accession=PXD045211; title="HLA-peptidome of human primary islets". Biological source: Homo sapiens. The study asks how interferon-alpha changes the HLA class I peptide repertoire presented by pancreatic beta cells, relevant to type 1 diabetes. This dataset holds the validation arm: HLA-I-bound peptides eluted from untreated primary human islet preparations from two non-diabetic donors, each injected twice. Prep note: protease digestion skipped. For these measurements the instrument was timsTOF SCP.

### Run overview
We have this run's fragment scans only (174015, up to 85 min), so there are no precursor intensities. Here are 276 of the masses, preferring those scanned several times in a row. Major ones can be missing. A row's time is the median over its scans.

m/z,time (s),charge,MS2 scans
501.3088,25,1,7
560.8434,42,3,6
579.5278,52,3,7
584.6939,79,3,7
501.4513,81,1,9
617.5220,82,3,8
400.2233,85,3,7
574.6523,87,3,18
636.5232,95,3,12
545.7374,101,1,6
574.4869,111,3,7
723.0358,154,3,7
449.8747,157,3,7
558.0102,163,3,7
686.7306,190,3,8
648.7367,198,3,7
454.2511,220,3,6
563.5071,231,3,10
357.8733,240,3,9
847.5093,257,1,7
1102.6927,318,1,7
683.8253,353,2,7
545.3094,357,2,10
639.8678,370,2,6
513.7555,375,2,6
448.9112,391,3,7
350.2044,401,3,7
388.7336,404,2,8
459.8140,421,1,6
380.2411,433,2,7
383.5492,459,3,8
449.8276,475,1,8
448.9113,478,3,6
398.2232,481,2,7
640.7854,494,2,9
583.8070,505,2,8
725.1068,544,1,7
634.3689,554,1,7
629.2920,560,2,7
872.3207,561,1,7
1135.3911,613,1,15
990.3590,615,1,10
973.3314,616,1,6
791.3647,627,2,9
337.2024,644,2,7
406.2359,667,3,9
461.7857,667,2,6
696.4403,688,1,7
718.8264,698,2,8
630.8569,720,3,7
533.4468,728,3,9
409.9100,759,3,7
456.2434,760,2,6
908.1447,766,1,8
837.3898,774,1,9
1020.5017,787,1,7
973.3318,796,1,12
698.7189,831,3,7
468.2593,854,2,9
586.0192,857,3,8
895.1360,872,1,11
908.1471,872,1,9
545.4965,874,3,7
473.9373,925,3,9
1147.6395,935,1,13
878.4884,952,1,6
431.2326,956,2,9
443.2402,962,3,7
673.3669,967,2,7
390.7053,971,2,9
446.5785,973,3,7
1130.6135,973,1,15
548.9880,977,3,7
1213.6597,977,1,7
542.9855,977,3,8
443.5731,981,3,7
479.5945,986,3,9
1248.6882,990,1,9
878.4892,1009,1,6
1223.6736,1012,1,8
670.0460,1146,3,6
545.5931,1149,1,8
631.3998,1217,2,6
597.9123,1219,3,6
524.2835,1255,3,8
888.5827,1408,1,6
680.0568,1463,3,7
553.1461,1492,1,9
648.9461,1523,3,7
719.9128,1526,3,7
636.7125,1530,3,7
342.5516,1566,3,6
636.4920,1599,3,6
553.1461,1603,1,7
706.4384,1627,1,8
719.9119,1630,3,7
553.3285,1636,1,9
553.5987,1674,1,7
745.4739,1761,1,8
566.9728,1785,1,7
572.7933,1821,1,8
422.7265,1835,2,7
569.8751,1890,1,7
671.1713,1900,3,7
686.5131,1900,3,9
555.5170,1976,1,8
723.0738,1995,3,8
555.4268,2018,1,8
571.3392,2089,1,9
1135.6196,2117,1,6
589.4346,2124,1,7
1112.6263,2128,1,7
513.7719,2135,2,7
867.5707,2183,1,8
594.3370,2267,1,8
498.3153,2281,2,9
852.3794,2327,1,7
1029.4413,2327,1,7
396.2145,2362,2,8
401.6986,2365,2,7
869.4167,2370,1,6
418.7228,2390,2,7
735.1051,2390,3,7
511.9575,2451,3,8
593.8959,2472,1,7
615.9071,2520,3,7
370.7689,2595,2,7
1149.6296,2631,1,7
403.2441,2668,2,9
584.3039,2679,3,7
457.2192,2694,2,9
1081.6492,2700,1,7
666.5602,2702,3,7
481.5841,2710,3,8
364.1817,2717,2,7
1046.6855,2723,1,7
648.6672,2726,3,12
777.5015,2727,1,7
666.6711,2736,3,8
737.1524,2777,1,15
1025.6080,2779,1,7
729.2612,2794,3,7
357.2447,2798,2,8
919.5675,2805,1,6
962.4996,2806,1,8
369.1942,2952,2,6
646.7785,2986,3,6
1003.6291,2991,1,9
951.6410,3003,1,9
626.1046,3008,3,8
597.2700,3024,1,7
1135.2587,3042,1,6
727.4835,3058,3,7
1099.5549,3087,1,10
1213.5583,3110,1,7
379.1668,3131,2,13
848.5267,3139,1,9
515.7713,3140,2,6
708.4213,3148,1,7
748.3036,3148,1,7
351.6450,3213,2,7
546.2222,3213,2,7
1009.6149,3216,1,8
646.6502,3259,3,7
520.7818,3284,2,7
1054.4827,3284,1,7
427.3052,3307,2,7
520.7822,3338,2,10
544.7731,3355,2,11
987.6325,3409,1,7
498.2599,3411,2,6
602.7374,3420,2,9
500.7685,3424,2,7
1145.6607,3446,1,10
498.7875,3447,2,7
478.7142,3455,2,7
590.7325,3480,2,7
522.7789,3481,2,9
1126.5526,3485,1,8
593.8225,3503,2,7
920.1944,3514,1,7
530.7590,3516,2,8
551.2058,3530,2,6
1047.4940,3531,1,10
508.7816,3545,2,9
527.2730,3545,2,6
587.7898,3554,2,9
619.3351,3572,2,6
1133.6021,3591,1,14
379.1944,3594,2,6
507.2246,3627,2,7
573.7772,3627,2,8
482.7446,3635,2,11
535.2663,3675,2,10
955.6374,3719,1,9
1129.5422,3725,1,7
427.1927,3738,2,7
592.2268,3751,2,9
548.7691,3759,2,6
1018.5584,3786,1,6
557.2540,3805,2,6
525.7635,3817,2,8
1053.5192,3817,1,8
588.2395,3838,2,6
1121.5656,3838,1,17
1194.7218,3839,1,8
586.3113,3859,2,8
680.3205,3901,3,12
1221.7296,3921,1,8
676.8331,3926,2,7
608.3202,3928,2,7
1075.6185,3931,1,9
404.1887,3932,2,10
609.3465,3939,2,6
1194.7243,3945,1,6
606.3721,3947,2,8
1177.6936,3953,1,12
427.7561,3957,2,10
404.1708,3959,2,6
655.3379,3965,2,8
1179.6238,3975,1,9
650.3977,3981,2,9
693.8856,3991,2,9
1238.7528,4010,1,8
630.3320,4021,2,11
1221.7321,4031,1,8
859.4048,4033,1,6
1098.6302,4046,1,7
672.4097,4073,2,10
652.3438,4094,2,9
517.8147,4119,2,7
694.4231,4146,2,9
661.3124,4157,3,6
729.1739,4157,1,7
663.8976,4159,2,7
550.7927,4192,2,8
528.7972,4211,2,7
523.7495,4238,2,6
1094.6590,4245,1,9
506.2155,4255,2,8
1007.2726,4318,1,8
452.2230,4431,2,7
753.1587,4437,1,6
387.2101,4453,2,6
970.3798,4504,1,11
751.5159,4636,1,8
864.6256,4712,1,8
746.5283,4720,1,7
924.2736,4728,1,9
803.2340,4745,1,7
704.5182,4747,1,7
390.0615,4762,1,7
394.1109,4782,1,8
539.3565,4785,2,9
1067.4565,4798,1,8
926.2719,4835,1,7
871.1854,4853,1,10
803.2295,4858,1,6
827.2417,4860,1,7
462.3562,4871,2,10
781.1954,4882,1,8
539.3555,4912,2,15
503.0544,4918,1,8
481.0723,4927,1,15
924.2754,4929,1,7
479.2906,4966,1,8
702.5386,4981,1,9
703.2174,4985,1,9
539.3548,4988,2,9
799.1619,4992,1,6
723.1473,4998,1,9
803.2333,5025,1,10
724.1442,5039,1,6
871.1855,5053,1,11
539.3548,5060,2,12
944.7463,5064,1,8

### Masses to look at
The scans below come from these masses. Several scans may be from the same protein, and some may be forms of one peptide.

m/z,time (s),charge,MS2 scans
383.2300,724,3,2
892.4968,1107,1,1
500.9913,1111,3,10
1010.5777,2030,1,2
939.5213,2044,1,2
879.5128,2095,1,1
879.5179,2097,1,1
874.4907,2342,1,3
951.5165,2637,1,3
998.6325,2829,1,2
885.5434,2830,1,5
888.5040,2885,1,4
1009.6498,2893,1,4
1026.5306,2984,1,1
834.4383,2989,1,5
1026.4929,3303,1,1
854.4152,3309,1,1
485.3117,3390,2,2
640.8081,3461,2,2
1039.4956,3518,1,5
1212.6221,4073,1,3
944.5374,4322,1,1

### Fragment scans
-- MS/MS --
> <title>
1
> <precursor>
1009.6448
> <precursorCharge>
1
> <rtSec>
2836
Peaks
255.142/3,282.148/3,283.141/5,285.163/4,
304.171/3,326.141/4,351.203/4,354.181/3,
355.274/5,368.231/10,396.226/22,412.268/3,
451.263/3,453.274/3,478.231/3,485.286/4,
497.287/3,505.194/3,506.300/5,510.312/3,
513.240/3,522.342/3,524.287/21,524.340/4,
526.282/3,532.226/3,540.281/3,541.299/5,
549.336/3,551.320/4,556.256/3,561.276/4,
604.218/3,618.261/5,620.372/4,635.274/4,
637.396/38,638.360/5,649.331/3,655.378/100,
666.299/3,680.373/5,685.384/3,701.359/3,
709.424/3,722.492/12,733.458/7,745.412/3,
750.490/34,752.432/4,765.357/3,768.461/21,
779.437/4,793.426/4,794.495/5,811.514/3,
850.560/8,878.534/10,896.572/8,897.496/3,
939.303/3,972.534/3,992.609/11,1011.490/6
Assigned peaks: y6 = 655.38, y7 +I = 768.46, b3 +KLI = 355.27, b6 +PNA = 637.40, b7 +I = 750.49, b8 +Q = 878.53, y5-NH3 = 541.30, y6-NH3 = 638.36, b5-NH3 = 549.34, b6-NH3 = 620.37, b7-NH3 = 733.46, a7 = 722.49, a8 = 850.56, parent-NH3 = 992.61, int(PNA) = 283.14, int(IPNA) = 396.23, int(PNAIQ) = 524.29
Peptide candidates:
* KLIPNAIQI, high

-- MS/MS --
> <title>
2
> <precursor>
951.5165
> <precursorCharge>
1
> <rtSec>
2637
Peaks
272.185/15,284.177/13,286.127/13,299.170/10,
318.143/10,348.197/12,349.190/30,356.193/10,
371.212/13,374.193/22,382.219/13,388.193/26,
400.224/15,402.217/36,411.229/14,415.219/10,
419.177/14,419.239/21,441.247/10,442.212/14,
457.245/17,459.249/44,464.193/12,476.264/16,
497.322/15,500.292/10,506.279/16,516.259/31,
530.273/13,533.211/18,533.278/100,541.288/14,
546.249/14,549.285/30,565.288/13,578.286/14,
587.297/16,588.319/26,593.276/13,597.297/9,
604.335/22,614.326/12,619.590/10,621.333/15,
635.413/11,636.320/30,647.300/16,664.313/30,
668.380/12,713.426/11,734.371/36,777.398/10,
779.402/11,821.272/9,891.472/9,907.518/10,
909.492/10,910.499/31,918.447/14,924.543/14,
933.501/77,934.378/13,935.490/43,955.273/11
Assigned peaks: y6 = 604.34, b3 +SLF = 348.20, b4 +A = 419.24, b5 +G = 476.26, b6 +G = 533.28, b7 +M = 664.31, b8 +L = 777.40, y4-NH3 = 459.25, y5-NH3 = 516.26, y6-NH3 = 587.30, y7-NH3 = 734.37, a7 = 636.32, parent-H2O = 933.50
Peptide candidates:
* SLFAGGMLR, high

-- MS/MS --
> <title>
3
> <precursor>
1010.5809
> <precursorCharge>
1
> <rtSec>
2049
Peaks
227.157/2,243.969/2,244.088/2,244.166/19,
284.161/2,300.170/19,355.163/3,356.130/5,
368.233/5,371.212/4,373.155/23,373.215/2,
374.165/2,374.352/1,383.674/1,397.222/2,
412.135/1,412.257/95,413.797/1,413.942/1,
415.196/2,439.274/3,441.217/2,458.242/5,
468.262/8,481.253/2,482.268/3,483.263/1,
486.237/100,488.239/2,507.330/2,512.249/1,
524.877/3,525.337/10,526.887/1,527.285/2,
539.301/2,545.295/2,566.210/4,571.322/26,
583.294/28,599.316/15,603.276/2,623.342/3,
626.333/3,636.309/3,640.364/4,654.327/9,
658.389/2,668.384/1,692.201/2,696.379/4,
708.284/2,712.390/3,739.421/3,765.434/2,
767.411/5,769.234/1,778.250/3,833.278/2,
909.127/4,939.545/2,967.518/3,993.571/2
Assigned peaks: y2 +PK = 244.17, y4 +PA = 412.26, y5 +I = 525.34, y6 +D = 640.36, b2 +IW = 300.17, b3 +A = 371.21, b4 +D = 486.24, b5 +I = 599.32, b6 +P = 696.38, b7 +A = 767.41, y6-NH3 = 623.34, a4 = 458.24, a5 = 571.32, a6 = 668.38, a7 = 739.42, parent-NH3 = 993.57, int(WAD) = 373.16, int(WAD) M+1 = 374.17
Peptide candidates:
* IWADIPAPK, high

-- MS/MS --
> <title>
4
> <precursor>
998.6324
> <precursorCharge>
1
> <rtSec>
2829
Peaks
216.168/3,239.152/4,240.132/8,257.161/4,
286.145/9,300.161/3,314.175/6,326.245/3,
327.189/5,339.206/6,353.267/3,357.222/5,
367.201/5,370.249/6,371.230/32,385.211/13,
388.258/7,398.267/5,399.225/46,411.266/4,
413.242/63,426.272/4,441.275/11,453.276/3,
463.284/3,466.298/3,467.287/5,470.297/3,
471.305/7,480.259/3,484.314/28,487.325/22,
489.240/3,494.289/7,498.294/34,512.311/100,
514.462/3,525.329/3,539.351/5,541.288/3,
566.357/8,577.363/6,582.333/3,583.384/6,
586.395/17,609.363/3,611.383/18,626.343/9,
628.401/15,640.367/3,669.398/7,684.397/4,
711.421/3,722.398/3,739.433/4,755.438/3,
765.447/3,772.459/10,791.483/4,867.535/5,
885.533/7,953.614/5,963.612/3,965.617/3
Assigned peaks: y3 +QKL = 388.26, y4 +V = 487.33, y5 +V = 586.40, y7 +AD = 772.46, b4 = 413.24, b5 +V = 512.31, b6 +V = 611.38, b7 +Q = 739.43, b8 +K = 867.54, y3-H2O = 370.25, y4-NH3 = 470.30, y6-NH3 = 684.40, y7-NH3 = 755.44, a5 = 484.31, a6 = 583.38, int(QK) = 257.16, int(ADV) = 286.15, int(LAD) = 300.16, int(DVV) = 314.18, int(ADVV) = 385.21, int(LADV) = 399.23
Peptide candidates:
* ILADVVQKL, high

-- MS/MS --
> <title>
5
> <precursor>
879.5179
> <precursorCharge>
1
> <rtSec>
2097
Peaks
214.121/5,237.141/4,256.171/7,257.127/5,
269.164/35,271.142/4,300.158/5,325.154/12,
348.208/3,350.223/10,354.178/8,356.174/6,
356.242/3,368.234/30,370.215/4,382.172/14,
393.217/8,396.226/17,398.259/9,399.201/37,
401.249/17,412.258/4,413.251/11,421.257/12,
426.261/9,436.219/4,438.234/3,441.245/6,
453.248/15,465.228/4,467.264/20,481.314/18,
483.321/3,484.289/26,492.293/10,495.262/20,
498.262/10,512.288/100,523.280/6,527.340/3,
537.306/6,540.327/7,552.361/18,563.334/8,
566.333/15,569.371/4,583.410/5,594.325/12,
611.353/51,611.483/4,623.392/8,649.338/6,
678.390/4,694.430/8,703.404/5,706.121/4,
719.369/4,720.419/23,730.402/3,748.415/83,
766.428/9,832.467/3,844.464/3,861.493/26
Assigned peaks: y2 +HI = 269.16, y3 +V = 368.23, y4 +L = 481.31, y5 +A = 552.36, y6 +A = 623.39, y7 +A = 694.43, b3 +GQA = 257.13, b5 +AA = 399.20, b6 +L = 512.29, b7 +V = 611.35, b8 +H = 748.42, y3-H2O = 350.22, b5-NH3 = 382.17, b6-NH3 = 495.26, b7-NH3 = 594.33, b8-H2O = 730.40, a6 = 484.29, a8 = 720.42, parent-H2O = 861.49, int(AAA) = 214.12, int(VH) = 237.14, int(AAL) = 256.17, int(QAA) = 271.14, int(ALVH) = 421.26
Peptide candidates:
* GQAAALVHI, high

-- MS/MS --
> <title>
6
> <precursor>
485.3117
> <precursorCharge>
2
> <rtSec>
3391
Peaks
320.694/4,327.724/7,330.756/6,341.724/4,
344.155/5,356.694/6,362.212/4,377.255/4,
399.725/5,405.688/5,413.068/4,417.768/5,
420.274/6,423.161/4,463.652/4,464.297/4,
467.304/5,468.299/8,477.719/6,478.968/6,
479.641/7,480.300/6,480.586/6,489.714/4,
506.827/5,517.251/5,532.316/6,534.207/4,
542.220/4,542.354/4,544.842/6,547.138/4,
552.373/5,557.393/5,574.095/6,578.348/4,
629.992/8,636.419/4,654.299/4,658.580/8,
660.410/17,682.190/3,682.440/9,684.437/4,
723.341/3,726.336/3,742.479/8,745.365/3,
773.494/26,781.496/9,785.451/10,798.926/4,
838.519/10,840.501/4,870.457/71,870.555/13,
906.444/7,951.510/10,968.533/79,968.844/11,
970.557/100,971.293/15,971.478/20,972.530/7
Assigned peaks: y5 = 532.32, y6 +K = 660.41, y7 +L = 773.49, y8 +P = 870.56, b6 = 682.44, b6 2+ = 341.72, b7 +V = 781.50, b8 +G = 838.52
Peptide candidates:
* VPLKFPVGL, fairly high

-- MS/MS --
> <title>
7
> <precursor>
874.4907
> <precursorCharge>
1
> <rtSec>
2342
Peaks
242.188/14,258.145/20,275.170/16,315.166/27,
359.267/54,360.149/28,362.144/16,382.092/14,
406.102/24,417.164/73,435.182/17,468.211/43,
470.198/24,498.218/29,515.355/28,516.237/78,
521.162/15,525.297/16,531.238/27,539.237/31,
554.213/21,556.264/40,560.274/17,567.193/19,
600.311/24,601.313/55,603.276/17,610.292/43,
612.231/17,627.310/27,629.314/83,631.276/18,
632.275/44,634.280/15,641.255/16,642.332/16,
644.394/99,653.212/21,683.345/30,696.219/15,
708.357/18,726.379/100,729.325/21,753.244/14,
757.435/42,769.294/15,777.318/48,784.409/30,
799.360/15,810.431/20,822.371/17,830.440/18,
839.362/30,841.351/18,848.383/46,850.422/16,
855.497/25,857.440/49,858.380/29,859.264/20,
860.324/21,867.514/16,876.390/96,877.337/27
Assigned peaks: y3 +IKV = 359.27, y5 +GV = 515.36, y6 +E = 644.39, b3 +TEE = 360.15, b4 +G = 417.16, b5 +V = 516.24, b6 +I = 629.31, b7 +K = 757.44, b5-H2O = 498.22, parent-NH3 = 857.44
Peptide candidates:
* TEEGVIKV, high

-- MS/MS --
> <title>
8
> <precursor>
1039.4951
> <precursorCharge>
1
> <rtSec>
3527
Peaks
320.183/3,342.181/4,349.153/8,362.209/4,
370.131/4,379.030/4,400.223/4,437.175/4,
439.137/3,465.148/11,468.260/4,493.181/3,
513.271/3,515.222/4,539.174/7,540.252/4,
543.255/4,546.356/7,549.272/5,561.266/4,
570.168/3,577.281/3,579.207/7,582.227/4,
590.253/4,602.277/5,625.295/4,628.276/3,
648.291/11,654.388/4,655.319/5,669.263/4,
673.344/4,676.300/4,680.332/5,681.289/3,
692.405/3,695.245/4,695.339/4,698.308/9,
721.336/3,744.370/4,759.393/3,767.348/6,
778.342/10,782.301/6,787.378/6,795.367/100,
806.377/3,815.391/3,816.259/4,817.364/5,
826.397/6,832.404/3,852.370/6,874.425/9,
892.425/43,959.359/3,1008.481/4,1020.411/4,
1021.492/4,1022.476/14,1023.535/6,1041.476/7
Assigned peaks: y6 = 698.31, y7 +P = 795.37, y8 +P = 892.43, b3 +FPP = 342.18, b6 +PSF = 673.34, b7 +N = 787.38, b8 +S = 874.43, y3-H2O = 349.15, y6-NH3 = 681.29, y7-NH3 = 778.34, b6-H2O = 655.32, a7 = 759.39, parent-H2O = 1021.49, parent-NH3 = 1022.48, int(PPSFN) = 543.26
Peptide candidates:
* FPPPSFNSF, high

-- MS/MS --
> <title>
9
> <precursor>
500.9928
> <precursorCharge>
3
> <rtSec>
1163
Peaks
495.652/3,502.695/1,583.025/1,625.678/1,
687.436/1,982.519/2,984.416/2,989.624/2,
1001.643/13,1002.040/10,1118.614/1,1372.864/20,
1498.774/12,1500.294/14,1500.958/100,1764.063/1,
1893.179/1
Assigned peaks: no assignments
Peptide candidates: no confident match

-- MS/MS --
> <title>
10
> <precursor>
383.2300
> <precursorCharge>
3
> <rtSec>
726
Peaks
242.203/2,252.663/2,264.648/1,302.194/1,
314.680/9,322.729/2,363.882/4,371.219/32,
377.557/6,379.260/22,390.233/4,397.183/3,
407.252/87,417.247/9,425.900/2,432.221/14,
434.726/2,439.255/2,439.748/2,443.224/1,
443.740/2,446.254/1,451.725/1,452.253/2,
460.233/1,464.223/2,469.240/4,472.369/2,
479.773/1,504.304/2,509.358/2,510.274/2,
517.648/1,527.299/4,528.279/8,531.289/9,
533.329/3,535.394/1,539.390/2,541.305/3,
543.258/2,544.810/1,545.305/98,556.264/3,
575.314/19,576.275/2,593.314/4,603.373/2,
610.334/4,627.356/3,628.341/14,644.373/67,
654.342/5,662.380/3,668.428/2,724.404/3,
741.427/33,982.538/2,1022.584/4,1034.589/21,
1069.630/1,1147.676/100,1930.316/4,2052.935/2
Assigned peaks: y3 +ERI = 417.25, y4 +Q = 545.31, y5 +V = 644.37, y6 +P = 741.43, y6 2+ = 371.22, y7 2+ +H = 439.75, b3 +RIH = 407.25, b4 +P = 504.30, b5 +V = 603.37, b5 2+ = 302.19, y4-H2O = 527.30, y4-NH3 = 528.28, y6-NH3 = 724.40, a3 = 379.26, parent-NH3 3+ = 377.56, parent = 1147.68, int(PVQER) = 610.33
Peptide candidates:
* RIHPVQERI, fairly high
* RLHPVQERI, very low
The sequence fits with Ile and with Leu.

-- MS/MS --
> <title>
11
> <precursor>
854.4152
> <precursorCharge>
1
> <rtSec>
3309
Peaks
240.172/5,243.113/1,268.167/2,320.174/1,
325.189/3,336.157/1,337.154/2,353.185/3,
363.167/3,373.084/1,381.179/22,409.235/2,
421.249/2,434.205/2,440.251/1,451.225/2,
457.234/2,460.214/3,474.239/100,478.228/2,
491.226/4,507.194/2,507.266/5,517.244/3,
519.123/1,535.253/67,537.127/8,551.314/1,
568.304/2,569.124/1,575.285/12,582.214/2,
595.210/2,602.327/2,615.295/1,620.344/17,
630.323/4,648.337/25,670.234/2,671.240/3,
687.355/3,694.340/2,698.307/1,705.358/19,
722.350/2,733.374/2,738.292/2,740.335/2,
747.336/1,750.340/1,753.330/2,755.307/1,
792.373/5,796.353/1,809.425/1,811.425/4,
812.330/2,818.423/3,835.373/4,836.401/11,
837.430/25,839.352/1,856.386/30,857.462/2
Assigned peaks: y5 = 474.24, y6 +T = 575.29, b4 = 381.18, b5 +P = 478.23, b6 +G = 535.25, b7 +L = 648.34, b8 +G = 705.36, b4-H2O = 363.17, b5-H2O = 460.21, b6-H2O = 517.24, b7-H2O = 630.32, b8-H2O = 687.36, a4 = 353.19, a7 = 620.34, parent-H2O = 836.40, int(PGL) = 268.17, int(PGLG) = 325.19
Peptide candidates:
* (-17.03)-QPATPGLGM, high

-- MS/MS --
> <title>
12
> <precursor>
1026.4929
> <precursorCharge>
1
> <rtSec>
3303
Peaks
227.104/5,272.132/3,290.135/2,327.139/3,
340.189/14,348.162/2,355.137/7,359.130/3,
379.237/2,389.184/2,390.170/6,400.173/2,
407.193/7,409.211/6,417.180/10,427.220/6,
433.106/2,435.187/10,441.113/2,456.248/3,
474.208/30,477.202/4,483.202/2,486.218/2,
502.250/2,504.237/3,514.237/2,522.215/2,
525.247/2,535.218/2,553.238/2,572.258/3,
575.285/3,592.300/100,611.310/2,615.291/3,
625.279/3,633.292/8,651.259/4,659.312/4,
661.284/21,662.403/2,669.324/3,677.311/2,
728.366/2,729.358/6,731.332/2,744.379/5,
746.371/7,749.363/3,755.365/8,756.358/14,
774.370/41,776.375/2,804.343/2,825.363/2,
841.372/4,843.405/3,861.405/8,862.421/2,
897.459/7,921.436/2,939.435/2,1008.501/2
Assigned peaks: y5 = 592.30, y6 +Y = 755.37, y8 +PS = 939.44, b4 = 435.19, b6 +PE = 661.28, b7 +I = 774.37, b8 +S = 861.41, y8-H2O = 921.44, b4-H2O = 417.18, b5-H2O = 514.24, b7-H2O = 756.36, b8-H2O = 843.41, a4 = 407.19, a6 = 633.29, a7 = 746.37, int(PE) = 227.10, int(PEI) = 340.19, int(PSY) = 348.16, int(YPE) = 390.17, int(PEIS) = 427.22, int(SYPE) = 477.20, b8 M+1 = 862.42
Peptide candidates:
* SPSYPEISF, high

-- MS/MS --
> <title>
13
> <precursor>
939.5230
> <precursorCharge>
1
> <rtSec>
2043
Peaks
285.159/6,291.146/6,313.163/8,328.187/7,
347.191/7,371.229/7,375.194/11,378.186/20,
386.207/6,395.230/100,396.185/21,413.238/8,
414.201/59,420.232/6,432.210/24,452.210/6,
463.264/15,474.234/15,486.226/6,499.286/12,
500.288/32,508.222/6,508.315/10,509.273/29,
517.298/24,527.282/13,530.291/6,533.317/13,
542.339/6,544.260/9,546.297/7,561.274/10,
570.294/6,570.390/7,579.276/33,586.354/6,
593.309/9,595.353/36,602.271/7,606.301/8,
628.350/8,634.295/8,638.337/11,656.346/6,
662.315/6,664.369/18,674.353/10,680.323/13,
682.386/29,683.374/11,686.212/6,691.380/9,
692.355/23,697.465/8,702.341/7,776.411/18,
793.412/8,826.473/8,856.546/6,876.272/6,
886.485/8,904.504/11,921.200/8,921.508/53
Assigned peaks: y3 +FTK = 395.23, y4 +I = 508.32, y5 +S = 595.35, y6 +S = 682.39, b5 = 432.21, b8 +IFT = 793.41, y6-H2O = 664.37, b5-H2O = 414.20, b6-H2O = 527.28, b7-H2O = 674.35, parent-H2O = 921.51, int(LSSS) = 375.19
Peptide candidates:
* GLSSSIFTK, high

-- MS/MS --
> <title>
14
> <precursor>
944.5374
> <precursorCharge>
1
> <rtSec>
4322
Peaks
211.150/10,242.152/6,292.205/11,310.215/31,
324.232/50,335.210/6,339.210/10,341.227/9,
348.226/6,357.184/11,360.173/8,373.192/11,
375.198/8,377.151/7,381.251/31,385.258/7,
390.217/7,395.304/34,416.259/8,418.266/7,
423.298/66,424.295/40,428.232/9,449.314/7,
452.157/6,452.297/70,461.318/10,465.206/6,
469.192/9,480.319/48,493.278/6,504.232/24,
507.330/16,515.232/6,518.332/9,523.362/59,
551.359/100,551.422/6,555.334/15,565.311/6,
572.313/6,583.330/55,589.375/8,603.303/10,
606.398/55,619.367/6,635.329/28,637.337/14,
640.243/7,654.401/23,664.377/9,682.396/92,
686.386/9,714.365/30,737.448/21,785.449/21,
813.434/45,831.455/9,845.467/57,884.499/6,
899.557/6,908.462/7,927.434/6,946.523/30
Assigned peaks: y6 = 635.33, y8 +PL = 845.47, b3 +VPL = 310.22, b4 +L = 423.30, b5 +G = 480.32, b6 +A = 551.36, b7 +M = 682.40, b8 +M = 813.43, b7-H2O = 664.38, a4 = 395.30, a6 = 523.36, a7 = 654.40, a8 = 785.45, int(LGA) = 242.15, int(PLL) = 324.23, int(LGAM) = 373.19, int(PLLG) = 381.25, int(PLLGAM) = 583.33, b4 M+1 = 424.30
Peptide candidates:
* VPLLGAMML, high

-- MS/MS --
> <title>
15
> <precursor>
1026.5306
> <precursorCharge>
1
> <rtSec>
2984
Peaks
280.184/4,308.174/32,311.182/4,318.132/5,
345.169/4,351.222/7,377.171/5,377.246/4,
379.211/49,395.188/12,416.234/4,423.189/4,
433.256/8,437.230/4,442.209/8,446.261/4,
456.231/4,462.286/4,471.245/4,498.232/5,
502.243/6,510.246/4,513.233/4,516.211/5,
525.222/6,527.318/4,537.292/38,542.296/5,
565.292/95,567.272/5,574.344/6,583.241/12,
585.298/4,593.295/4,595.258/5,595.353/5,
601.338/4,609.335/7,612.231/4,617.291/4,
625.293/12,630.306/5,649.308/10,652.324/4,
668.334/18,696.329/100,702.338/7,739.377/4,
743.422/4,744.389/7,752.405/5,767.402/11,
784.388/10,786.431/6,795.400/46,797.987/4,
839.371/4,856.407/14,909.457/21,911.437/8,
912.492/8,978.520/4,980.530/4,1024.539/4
Assigned peaks: y7 = 856.41, b3 +GLH = 308.17, b4 +A = 379.21, b5 +W = 565.29, b6 +M = 696.33, b7 +V = 795.40, b8 +N = 909.46, y6-NH3 = 702.34, a4 = 351.22, a5 = 537.29, a6 = 668.33, a7 = 767.40, int(WM) = 318.13, int(HAW) = 395.19
Peptide candidates:
* GLHAWMVNV, high

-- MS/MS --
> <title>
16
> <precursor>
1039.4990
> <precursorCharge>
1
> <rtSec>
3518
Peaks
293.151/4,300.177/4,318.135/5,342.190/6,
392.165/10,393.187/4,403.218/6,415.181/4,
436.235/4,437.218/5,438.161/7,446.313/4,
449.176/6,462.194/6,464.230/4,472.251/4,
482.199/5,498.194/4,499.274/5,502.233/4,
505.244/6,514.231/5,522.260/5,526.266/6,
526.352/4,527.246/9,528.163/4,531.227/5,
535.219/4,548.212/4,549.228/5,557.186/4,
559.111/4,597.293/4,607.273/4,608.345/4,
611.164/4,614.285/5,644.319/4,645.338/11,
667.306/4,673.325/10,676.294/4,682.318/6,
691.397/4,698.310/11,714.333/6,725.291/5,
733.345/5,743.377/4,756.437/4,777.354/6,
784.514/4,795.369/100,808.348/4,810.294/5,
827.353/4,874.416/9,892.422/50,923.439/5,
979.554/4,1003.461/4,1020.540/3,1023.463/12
The same precursor as scan 8 and at about the same time. Recurring here: that scan's b3, b8, y6, y7 and y8.
Assigned peaks: y4 = 514.23, y6 +PS = 698.31, y7 +P = 795.37, y8 +P = 892.42, b3 +FPP = 342.19, b5 +PS = 526.27, b6 +F = 673.33, b8 +NS = 874.42, y7-H2O = 777.35, a6 = 645.34
Peptide candidates:
* FPPPSFNSF, high

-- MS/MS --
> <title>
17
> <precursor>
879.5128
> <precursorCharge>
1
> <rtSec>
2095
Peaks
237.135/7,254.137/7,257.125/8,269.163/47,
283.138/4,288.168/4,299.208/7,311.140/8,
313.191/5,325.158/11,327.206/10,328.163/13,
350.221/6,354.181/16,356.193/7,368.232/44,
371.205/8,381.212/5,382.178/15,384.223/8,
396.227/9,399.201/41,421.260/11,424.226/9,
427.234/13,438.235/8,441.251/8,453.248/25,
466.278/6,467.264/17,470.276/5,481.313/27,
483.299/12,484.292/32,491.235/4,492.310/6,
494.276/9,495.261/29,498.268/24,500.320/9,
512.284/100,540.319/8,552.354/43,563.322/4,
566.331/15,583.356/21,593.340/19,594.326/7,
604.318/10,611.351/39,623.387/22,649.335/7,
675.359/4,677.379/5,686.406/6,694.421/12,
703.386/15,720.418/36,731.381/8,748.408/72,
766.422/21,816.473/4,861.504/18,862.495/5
Same precursor as scan 5 and at about the same time. The peaks in common include that scan's b7, b8, y2, y3, y4, y5, y6 and y7.
Assigned peaks: y2 +HI = 269.16, y3 +V = 368.23, y4 +L = 481.31, y5 +A = 552.35, y6 +A = 623.39, y7 +A = 694.42, b3 +GQA = 257.13, b4 +A = 328.16, b5 +A = 399.20, b6 +L = 512.28, b7 +V = 611.35, b8 +H = 748.41, y3-H2O = 350.22, b4-NH3 = 311.14, b5-NH3 = 382.18, b6-H2O = 494.28, b6-NH3 = 495.26, b7-H2O = 593.34, b7-NH3 = 594.33, b8-NH3 = 731.38, a5 = 371.21, a6 = 484.29, a7 = 583.36, a8 = 720.42, parent-H2O = 861.50, parent-NH3 = 862.50, int(VH) = 237.14, int(AAAL) = 327.21, int(ALVH) = 421.26
Peptide candidates:
* GQAAALVHI, high

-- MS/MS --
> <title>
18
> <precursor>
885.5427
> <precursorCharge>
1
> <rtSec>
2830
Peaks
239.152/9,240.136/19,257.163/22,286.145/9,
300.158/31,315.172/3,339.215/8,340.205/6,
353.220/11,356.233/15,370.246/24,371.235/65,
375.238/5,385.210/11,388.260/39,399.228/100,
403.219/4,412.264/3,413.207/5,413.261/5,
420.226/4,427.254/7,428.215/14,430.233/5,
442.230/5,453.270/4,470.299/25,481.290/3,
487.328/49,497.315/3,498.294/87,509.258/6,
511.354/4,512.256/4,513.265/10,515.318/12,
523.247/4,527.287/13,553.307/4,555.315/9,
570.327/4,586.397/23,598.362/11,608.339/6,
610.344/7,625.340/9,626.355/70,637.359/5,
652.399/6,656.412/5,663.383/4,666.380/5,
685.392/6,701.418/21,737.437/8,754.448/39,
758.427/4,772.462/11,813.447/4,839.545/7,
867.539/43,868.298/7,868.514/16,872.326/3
Relative to scan 4, the neutral mass is about 113.09 Da lighter. Recurring here: scan 4's y3, y4, y5 and y7. Moved by the same mass: scan 4's b4 to 300.16 (b3 here), b5 to 399.23 (b4 here), b6 to 498.29 (b5 here), b7 to 626.36 (b6 here), b8 to 754.45 (b7 here).
Assigned peaks: y3 +QKL = 388.26, y4 +V = 487.33, y5 +V = 586.40, y6 +D = 701.42, y7 +A = 772.46, b3 +LAD = 300.16, b4 +V = 399.23, b5 +V = 498.29, b6 +Q = 626.36, b7 +K = 754.45, y3-H2O = 370.25, y4-NH3 = 470.30, b6-H2O = 608.34, a4 = 371.24, a6 = 598.36, parent-H2O = 867.54, parent-NH3 = 868.51, int(QK) = 257.16, int(ADV) = 286.15, int(VQK) = 356.23, int(ADVV) = 385.21, int(DVVQ) = 442.23
Peptide candidates:
* LADVVQKL, high

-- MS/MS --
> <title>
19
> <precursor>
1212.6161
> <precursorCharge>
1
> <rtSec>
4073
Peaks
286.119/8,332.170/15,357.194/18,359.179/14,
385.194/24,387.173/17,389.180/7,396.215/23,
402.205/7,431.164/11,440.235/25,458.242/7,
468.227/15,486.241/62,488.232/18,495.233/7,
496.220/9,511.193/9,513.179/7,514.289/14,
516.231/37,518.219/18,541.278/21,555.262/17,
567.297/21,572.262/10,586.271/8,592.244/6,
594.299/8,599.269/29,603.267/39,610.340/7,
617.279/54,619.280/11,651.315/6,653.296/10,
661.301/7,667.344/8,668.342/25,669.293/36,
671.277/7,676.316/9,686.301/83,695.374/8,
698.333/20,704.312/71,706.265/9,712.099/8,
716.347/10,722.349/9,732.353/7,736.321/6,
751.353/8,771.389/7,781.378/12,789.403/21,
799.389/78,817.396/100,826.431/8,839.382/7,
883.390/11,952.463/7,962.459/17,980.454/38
Assigned peaks: y3 +YTL = 396.22, y7 = 826.43, b4 = 387.17, b5 +V = 486.24, b6 +M = 617.28, b7 +S = 704.31, b8 +I = 817.40, b9 +Y = 980.45, b5-H2O = 468.23, b6-H2O = 599.27, b7-H2O = 686.30, b8-H2O = 799.39, b9-H2O = 962.46, a4 = 359.18, a5 = 458.24, a7 = 676.32, a8 = 789.40, a9 = 952.46, int(PGM) = 286.12, int(MSI) = 332.17, int(PGMV) = 385.19, int(MSIY) = 495.23, int(PGMVM) = 516.23, int(PGMVMS) = 603.27
Peptide candidates:
* TPGMVMSIYTL, fairly high

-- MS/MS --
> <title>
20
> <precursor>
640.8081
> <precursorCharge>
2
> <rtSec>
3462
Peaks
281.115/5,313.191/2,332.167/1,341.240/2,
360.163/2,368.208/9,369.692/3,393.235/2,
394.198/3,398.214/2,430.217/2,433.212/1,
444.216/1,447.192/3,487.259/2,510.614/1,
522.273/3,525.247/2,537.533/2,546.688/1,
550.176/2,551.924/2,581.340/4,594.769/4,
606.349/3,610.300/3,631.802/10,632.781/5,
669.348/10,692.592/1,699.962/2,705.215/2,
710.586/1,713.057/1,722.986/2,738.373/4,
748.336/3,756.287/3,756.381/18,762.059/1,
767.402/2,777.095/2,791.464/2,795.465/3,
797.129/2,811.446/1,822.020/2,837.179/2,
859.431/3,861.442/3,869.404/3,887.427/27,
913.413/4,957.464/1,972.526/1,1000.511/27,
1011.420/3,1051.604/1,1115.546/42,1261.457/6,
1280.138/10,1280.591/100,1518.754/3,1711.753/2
Assigned peaks: y2 +DF = 281.12, y3 +L = 394.20, y4 +M = 525.25, y8 = 913.41, b3 +RPN = 368.21, b5 +PG = 522.27, b6 +F = 669.35, b7 +S = 756.38, b8 +M = 887.43, b8 2+ = 444.22, b9 +L = 1000.51, b10 +D = 1115.55, b7-H2O = 738.37, b7-H2O 2+ = 369.69, b8-H2O = 869.40, a8 = 859.43, a9 = 972.53, parent-H2O 2+ = 631.80, int(SML) = 332.17, int(MLD) = 360.16, int(SMLD) = 447.19
Peptide candidates:
* RPNPGFSMLDF, high

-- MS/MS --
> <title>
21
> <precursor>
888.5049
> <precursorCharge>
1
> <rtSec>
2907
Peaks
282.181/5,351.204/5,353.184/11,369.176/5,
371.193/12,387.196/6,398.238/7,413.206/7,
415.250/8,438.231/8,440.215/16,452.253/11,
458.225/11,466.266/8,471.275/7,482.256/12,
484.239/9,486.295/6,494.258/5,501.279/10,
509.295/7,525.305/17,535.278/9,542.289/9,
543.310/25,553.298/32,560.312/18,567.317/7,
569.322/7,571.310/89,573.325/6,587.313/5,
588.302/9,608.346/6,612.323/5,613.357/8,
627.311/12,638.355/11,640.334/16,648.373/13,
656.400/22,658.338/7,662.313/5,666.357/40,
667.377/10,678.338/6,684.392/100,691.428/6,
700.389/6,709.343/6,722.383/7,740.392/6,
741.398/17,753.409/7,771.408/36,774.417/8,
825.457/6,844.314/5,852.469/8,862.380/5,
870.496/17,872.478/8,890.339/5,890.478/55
Assigned peaks: b4 = 371.19, b5 +S = 458.23, b6 +L = 571.31, b7 +I = 684.39, b4-H2O = 353.18, b5-H2O = 440.22, b6-H2O = 553.30, b8-H2O = 753.41, a6 = 543.31, a7 = 656.40, parent-H2O = 870.50, int(TSLI) = 415.25, int(PTTSLI) = 613.36
Peptide candidates:
* APTTSLISV, fairly high

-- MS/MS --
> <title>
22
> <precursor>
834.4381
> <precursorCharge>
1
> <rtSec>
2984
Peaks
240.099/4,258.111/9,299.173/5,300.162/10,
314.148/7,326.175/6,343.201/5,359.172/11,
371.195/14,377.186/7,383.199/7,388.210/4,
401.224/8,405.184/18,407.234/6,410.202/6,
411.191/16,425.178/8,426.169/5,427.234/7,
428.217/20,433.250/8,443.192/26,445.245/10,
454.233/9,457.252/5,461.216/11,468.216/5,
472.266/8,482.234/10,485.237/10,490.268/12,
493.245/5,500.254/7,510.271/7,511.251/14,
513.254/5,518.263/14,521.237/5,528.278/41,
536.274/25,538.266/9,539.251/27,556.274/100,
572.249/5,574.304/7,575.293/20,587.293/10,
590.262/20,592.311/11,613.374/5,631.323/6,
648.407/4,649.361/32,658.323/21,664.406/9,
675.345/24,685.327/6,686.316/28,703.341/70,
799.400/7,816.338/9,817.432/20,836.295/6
Assigned peaks: y4 = 407.23, y5 +E = 536.27, y6 +I = 649.36, b3 +GQI = 299.17, b4 +E = 428.22, b5 +G = 485.24, b6 +A = 556.27, b7 +F = 703.34, y5-H2O = 518.26, b4-H2O = 410.20, b4-NH3 = 411.19, b5-NH3 = 468.22, b6-H2O = 538.27, b6-NH3 = 539.25, b7-H2O = 685.33, b7-NH3 = 686.32, a6 = 528.28, a7 = 675.35, int(EGA-H2O) = 240.10, int(EGA) = 258.11, int(IEG) = 300.16, int(QIE) = 371.20, int(EGAF) = 405.18
Peptide candidates:
* GQIEGAFI, low
* QGLEQFI, low
Another sequence also explains some of the peaks.

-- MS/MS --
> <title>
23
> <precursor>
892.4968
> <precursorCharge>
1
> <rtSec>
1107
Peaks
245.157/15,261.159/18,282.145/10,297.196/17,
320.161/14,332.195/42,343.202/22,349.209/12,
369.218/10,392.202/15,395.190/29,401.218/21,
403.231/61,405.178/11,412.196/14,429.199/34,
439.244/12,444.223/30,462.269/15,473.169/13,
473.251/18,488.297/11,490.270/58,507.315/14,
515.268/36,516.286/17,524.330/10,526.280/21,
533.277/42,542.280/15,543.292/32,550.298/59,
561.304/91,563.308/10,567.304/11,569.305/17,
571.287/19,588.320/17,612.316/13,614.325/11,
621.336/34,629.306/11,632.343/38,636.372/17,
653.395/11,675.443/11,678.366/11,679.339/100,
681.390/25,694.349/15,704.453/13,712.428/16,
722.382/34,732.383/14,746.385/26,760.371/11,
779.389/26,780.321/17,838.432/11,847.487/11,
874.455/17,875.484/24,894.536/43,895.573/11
Assigned peaks: y2 +NK = 261.16, y3 +A = 332.20, y4 +A = 403.23, y5 +F = 550.30, y6 +A = 621.34, y7 +T = 722.38, b4 = 343.20, b5 +F = 490.27, b6 +A = 561.30, b7 +A = 632.34, b8 +N = 746.39, y5-NH3 = 533.28, b6-H2O = 543.29, b7-H2O = 614.33, a5 = 462.27, int(TAF) = 320.16
Peptide candidates:
* AVTAFAANK, high

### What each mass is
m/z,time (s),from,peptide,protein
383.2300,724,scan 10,RIHPVQERI,AOX1 (or a close relative)
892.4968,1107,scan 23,AVTAFAANK,AOX1
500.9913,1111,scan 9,no label,-
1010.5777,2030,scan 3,IWADIPAPK,ALDH7A1
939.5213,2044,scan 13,GLSSSIFTK,ALDH7A1
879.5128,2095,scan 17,GQAAALVHI,AOX1
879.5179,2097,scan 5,GQAAALVHI,AOX1
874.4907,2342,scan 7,TEEGVIKV,GTPBP4
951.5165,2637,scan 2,SLFAGGMLR,TMED9
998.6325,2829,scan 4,ILADVVQKL,AOX1
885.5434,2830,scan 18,LADVVQKL,AOX1
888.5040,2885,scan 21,APTTSLISV,ALDH7A1
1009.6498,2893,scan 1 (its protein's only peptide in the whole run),KLIPNAIQI,GRAMD1A (rests on one peptide)
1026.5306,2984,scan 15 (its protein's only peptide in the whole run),GLHAWMVNV,BSPRY (rests on one peptide)
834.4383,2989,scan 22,GQIEGAFI (uncertain),"AOX1, if the peptide is right"
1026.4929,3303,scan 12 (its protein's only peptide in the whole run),SPSYPEISF,COMMD3 (rests on one peptide)
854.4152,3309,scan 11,(-17.03)-QPATPGLGM,TMED9
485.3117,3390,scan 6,VPLKFPVGL,AOX1
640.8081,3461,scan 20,RPNPGFSMLDF,APMAP
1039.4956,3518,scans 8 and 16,FPPPSFNSF,DROSHA
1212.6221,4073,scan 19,TPGMVMSIYTL,AOX1
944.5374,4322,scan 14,VPLLGAMML,APMAP

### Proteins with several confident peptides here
- Scans 2 and 11: 2 peptides of Transmembrane emp24 domain-containing protein 9 (TMED9, Q9BVK6). These scans cover residues 77-85 and 130-138 of its 235 residues.
- Scans 3, 13 and 21: 3 peptides of Alpha-aminoadipic semialdehyde dehydrogenase (ALDH7A1, P49419). These scans cover residues 101-109, 220-228 and 454-462 of its 539 residues.
- Scans 4, 5, 6, 10, 17, 18, 19 and 23: 7 peptides of Aldehyde oxidase (AOX1, Q06278). These scans cover residues 98-106, 118-128, 318-326, 819-827, 1010-1018 and 1024-1032 of its 1338 residues. 1 of the peptides could also come from a close relative. Scan 22 may belong here too.
- Scans 14 and 20: 2 peptides of Adipocyte plasma membrane-associated protein (APMAP, Q9HDC9). These scans cover residues 52-60 and 324-334 of its 416 residues.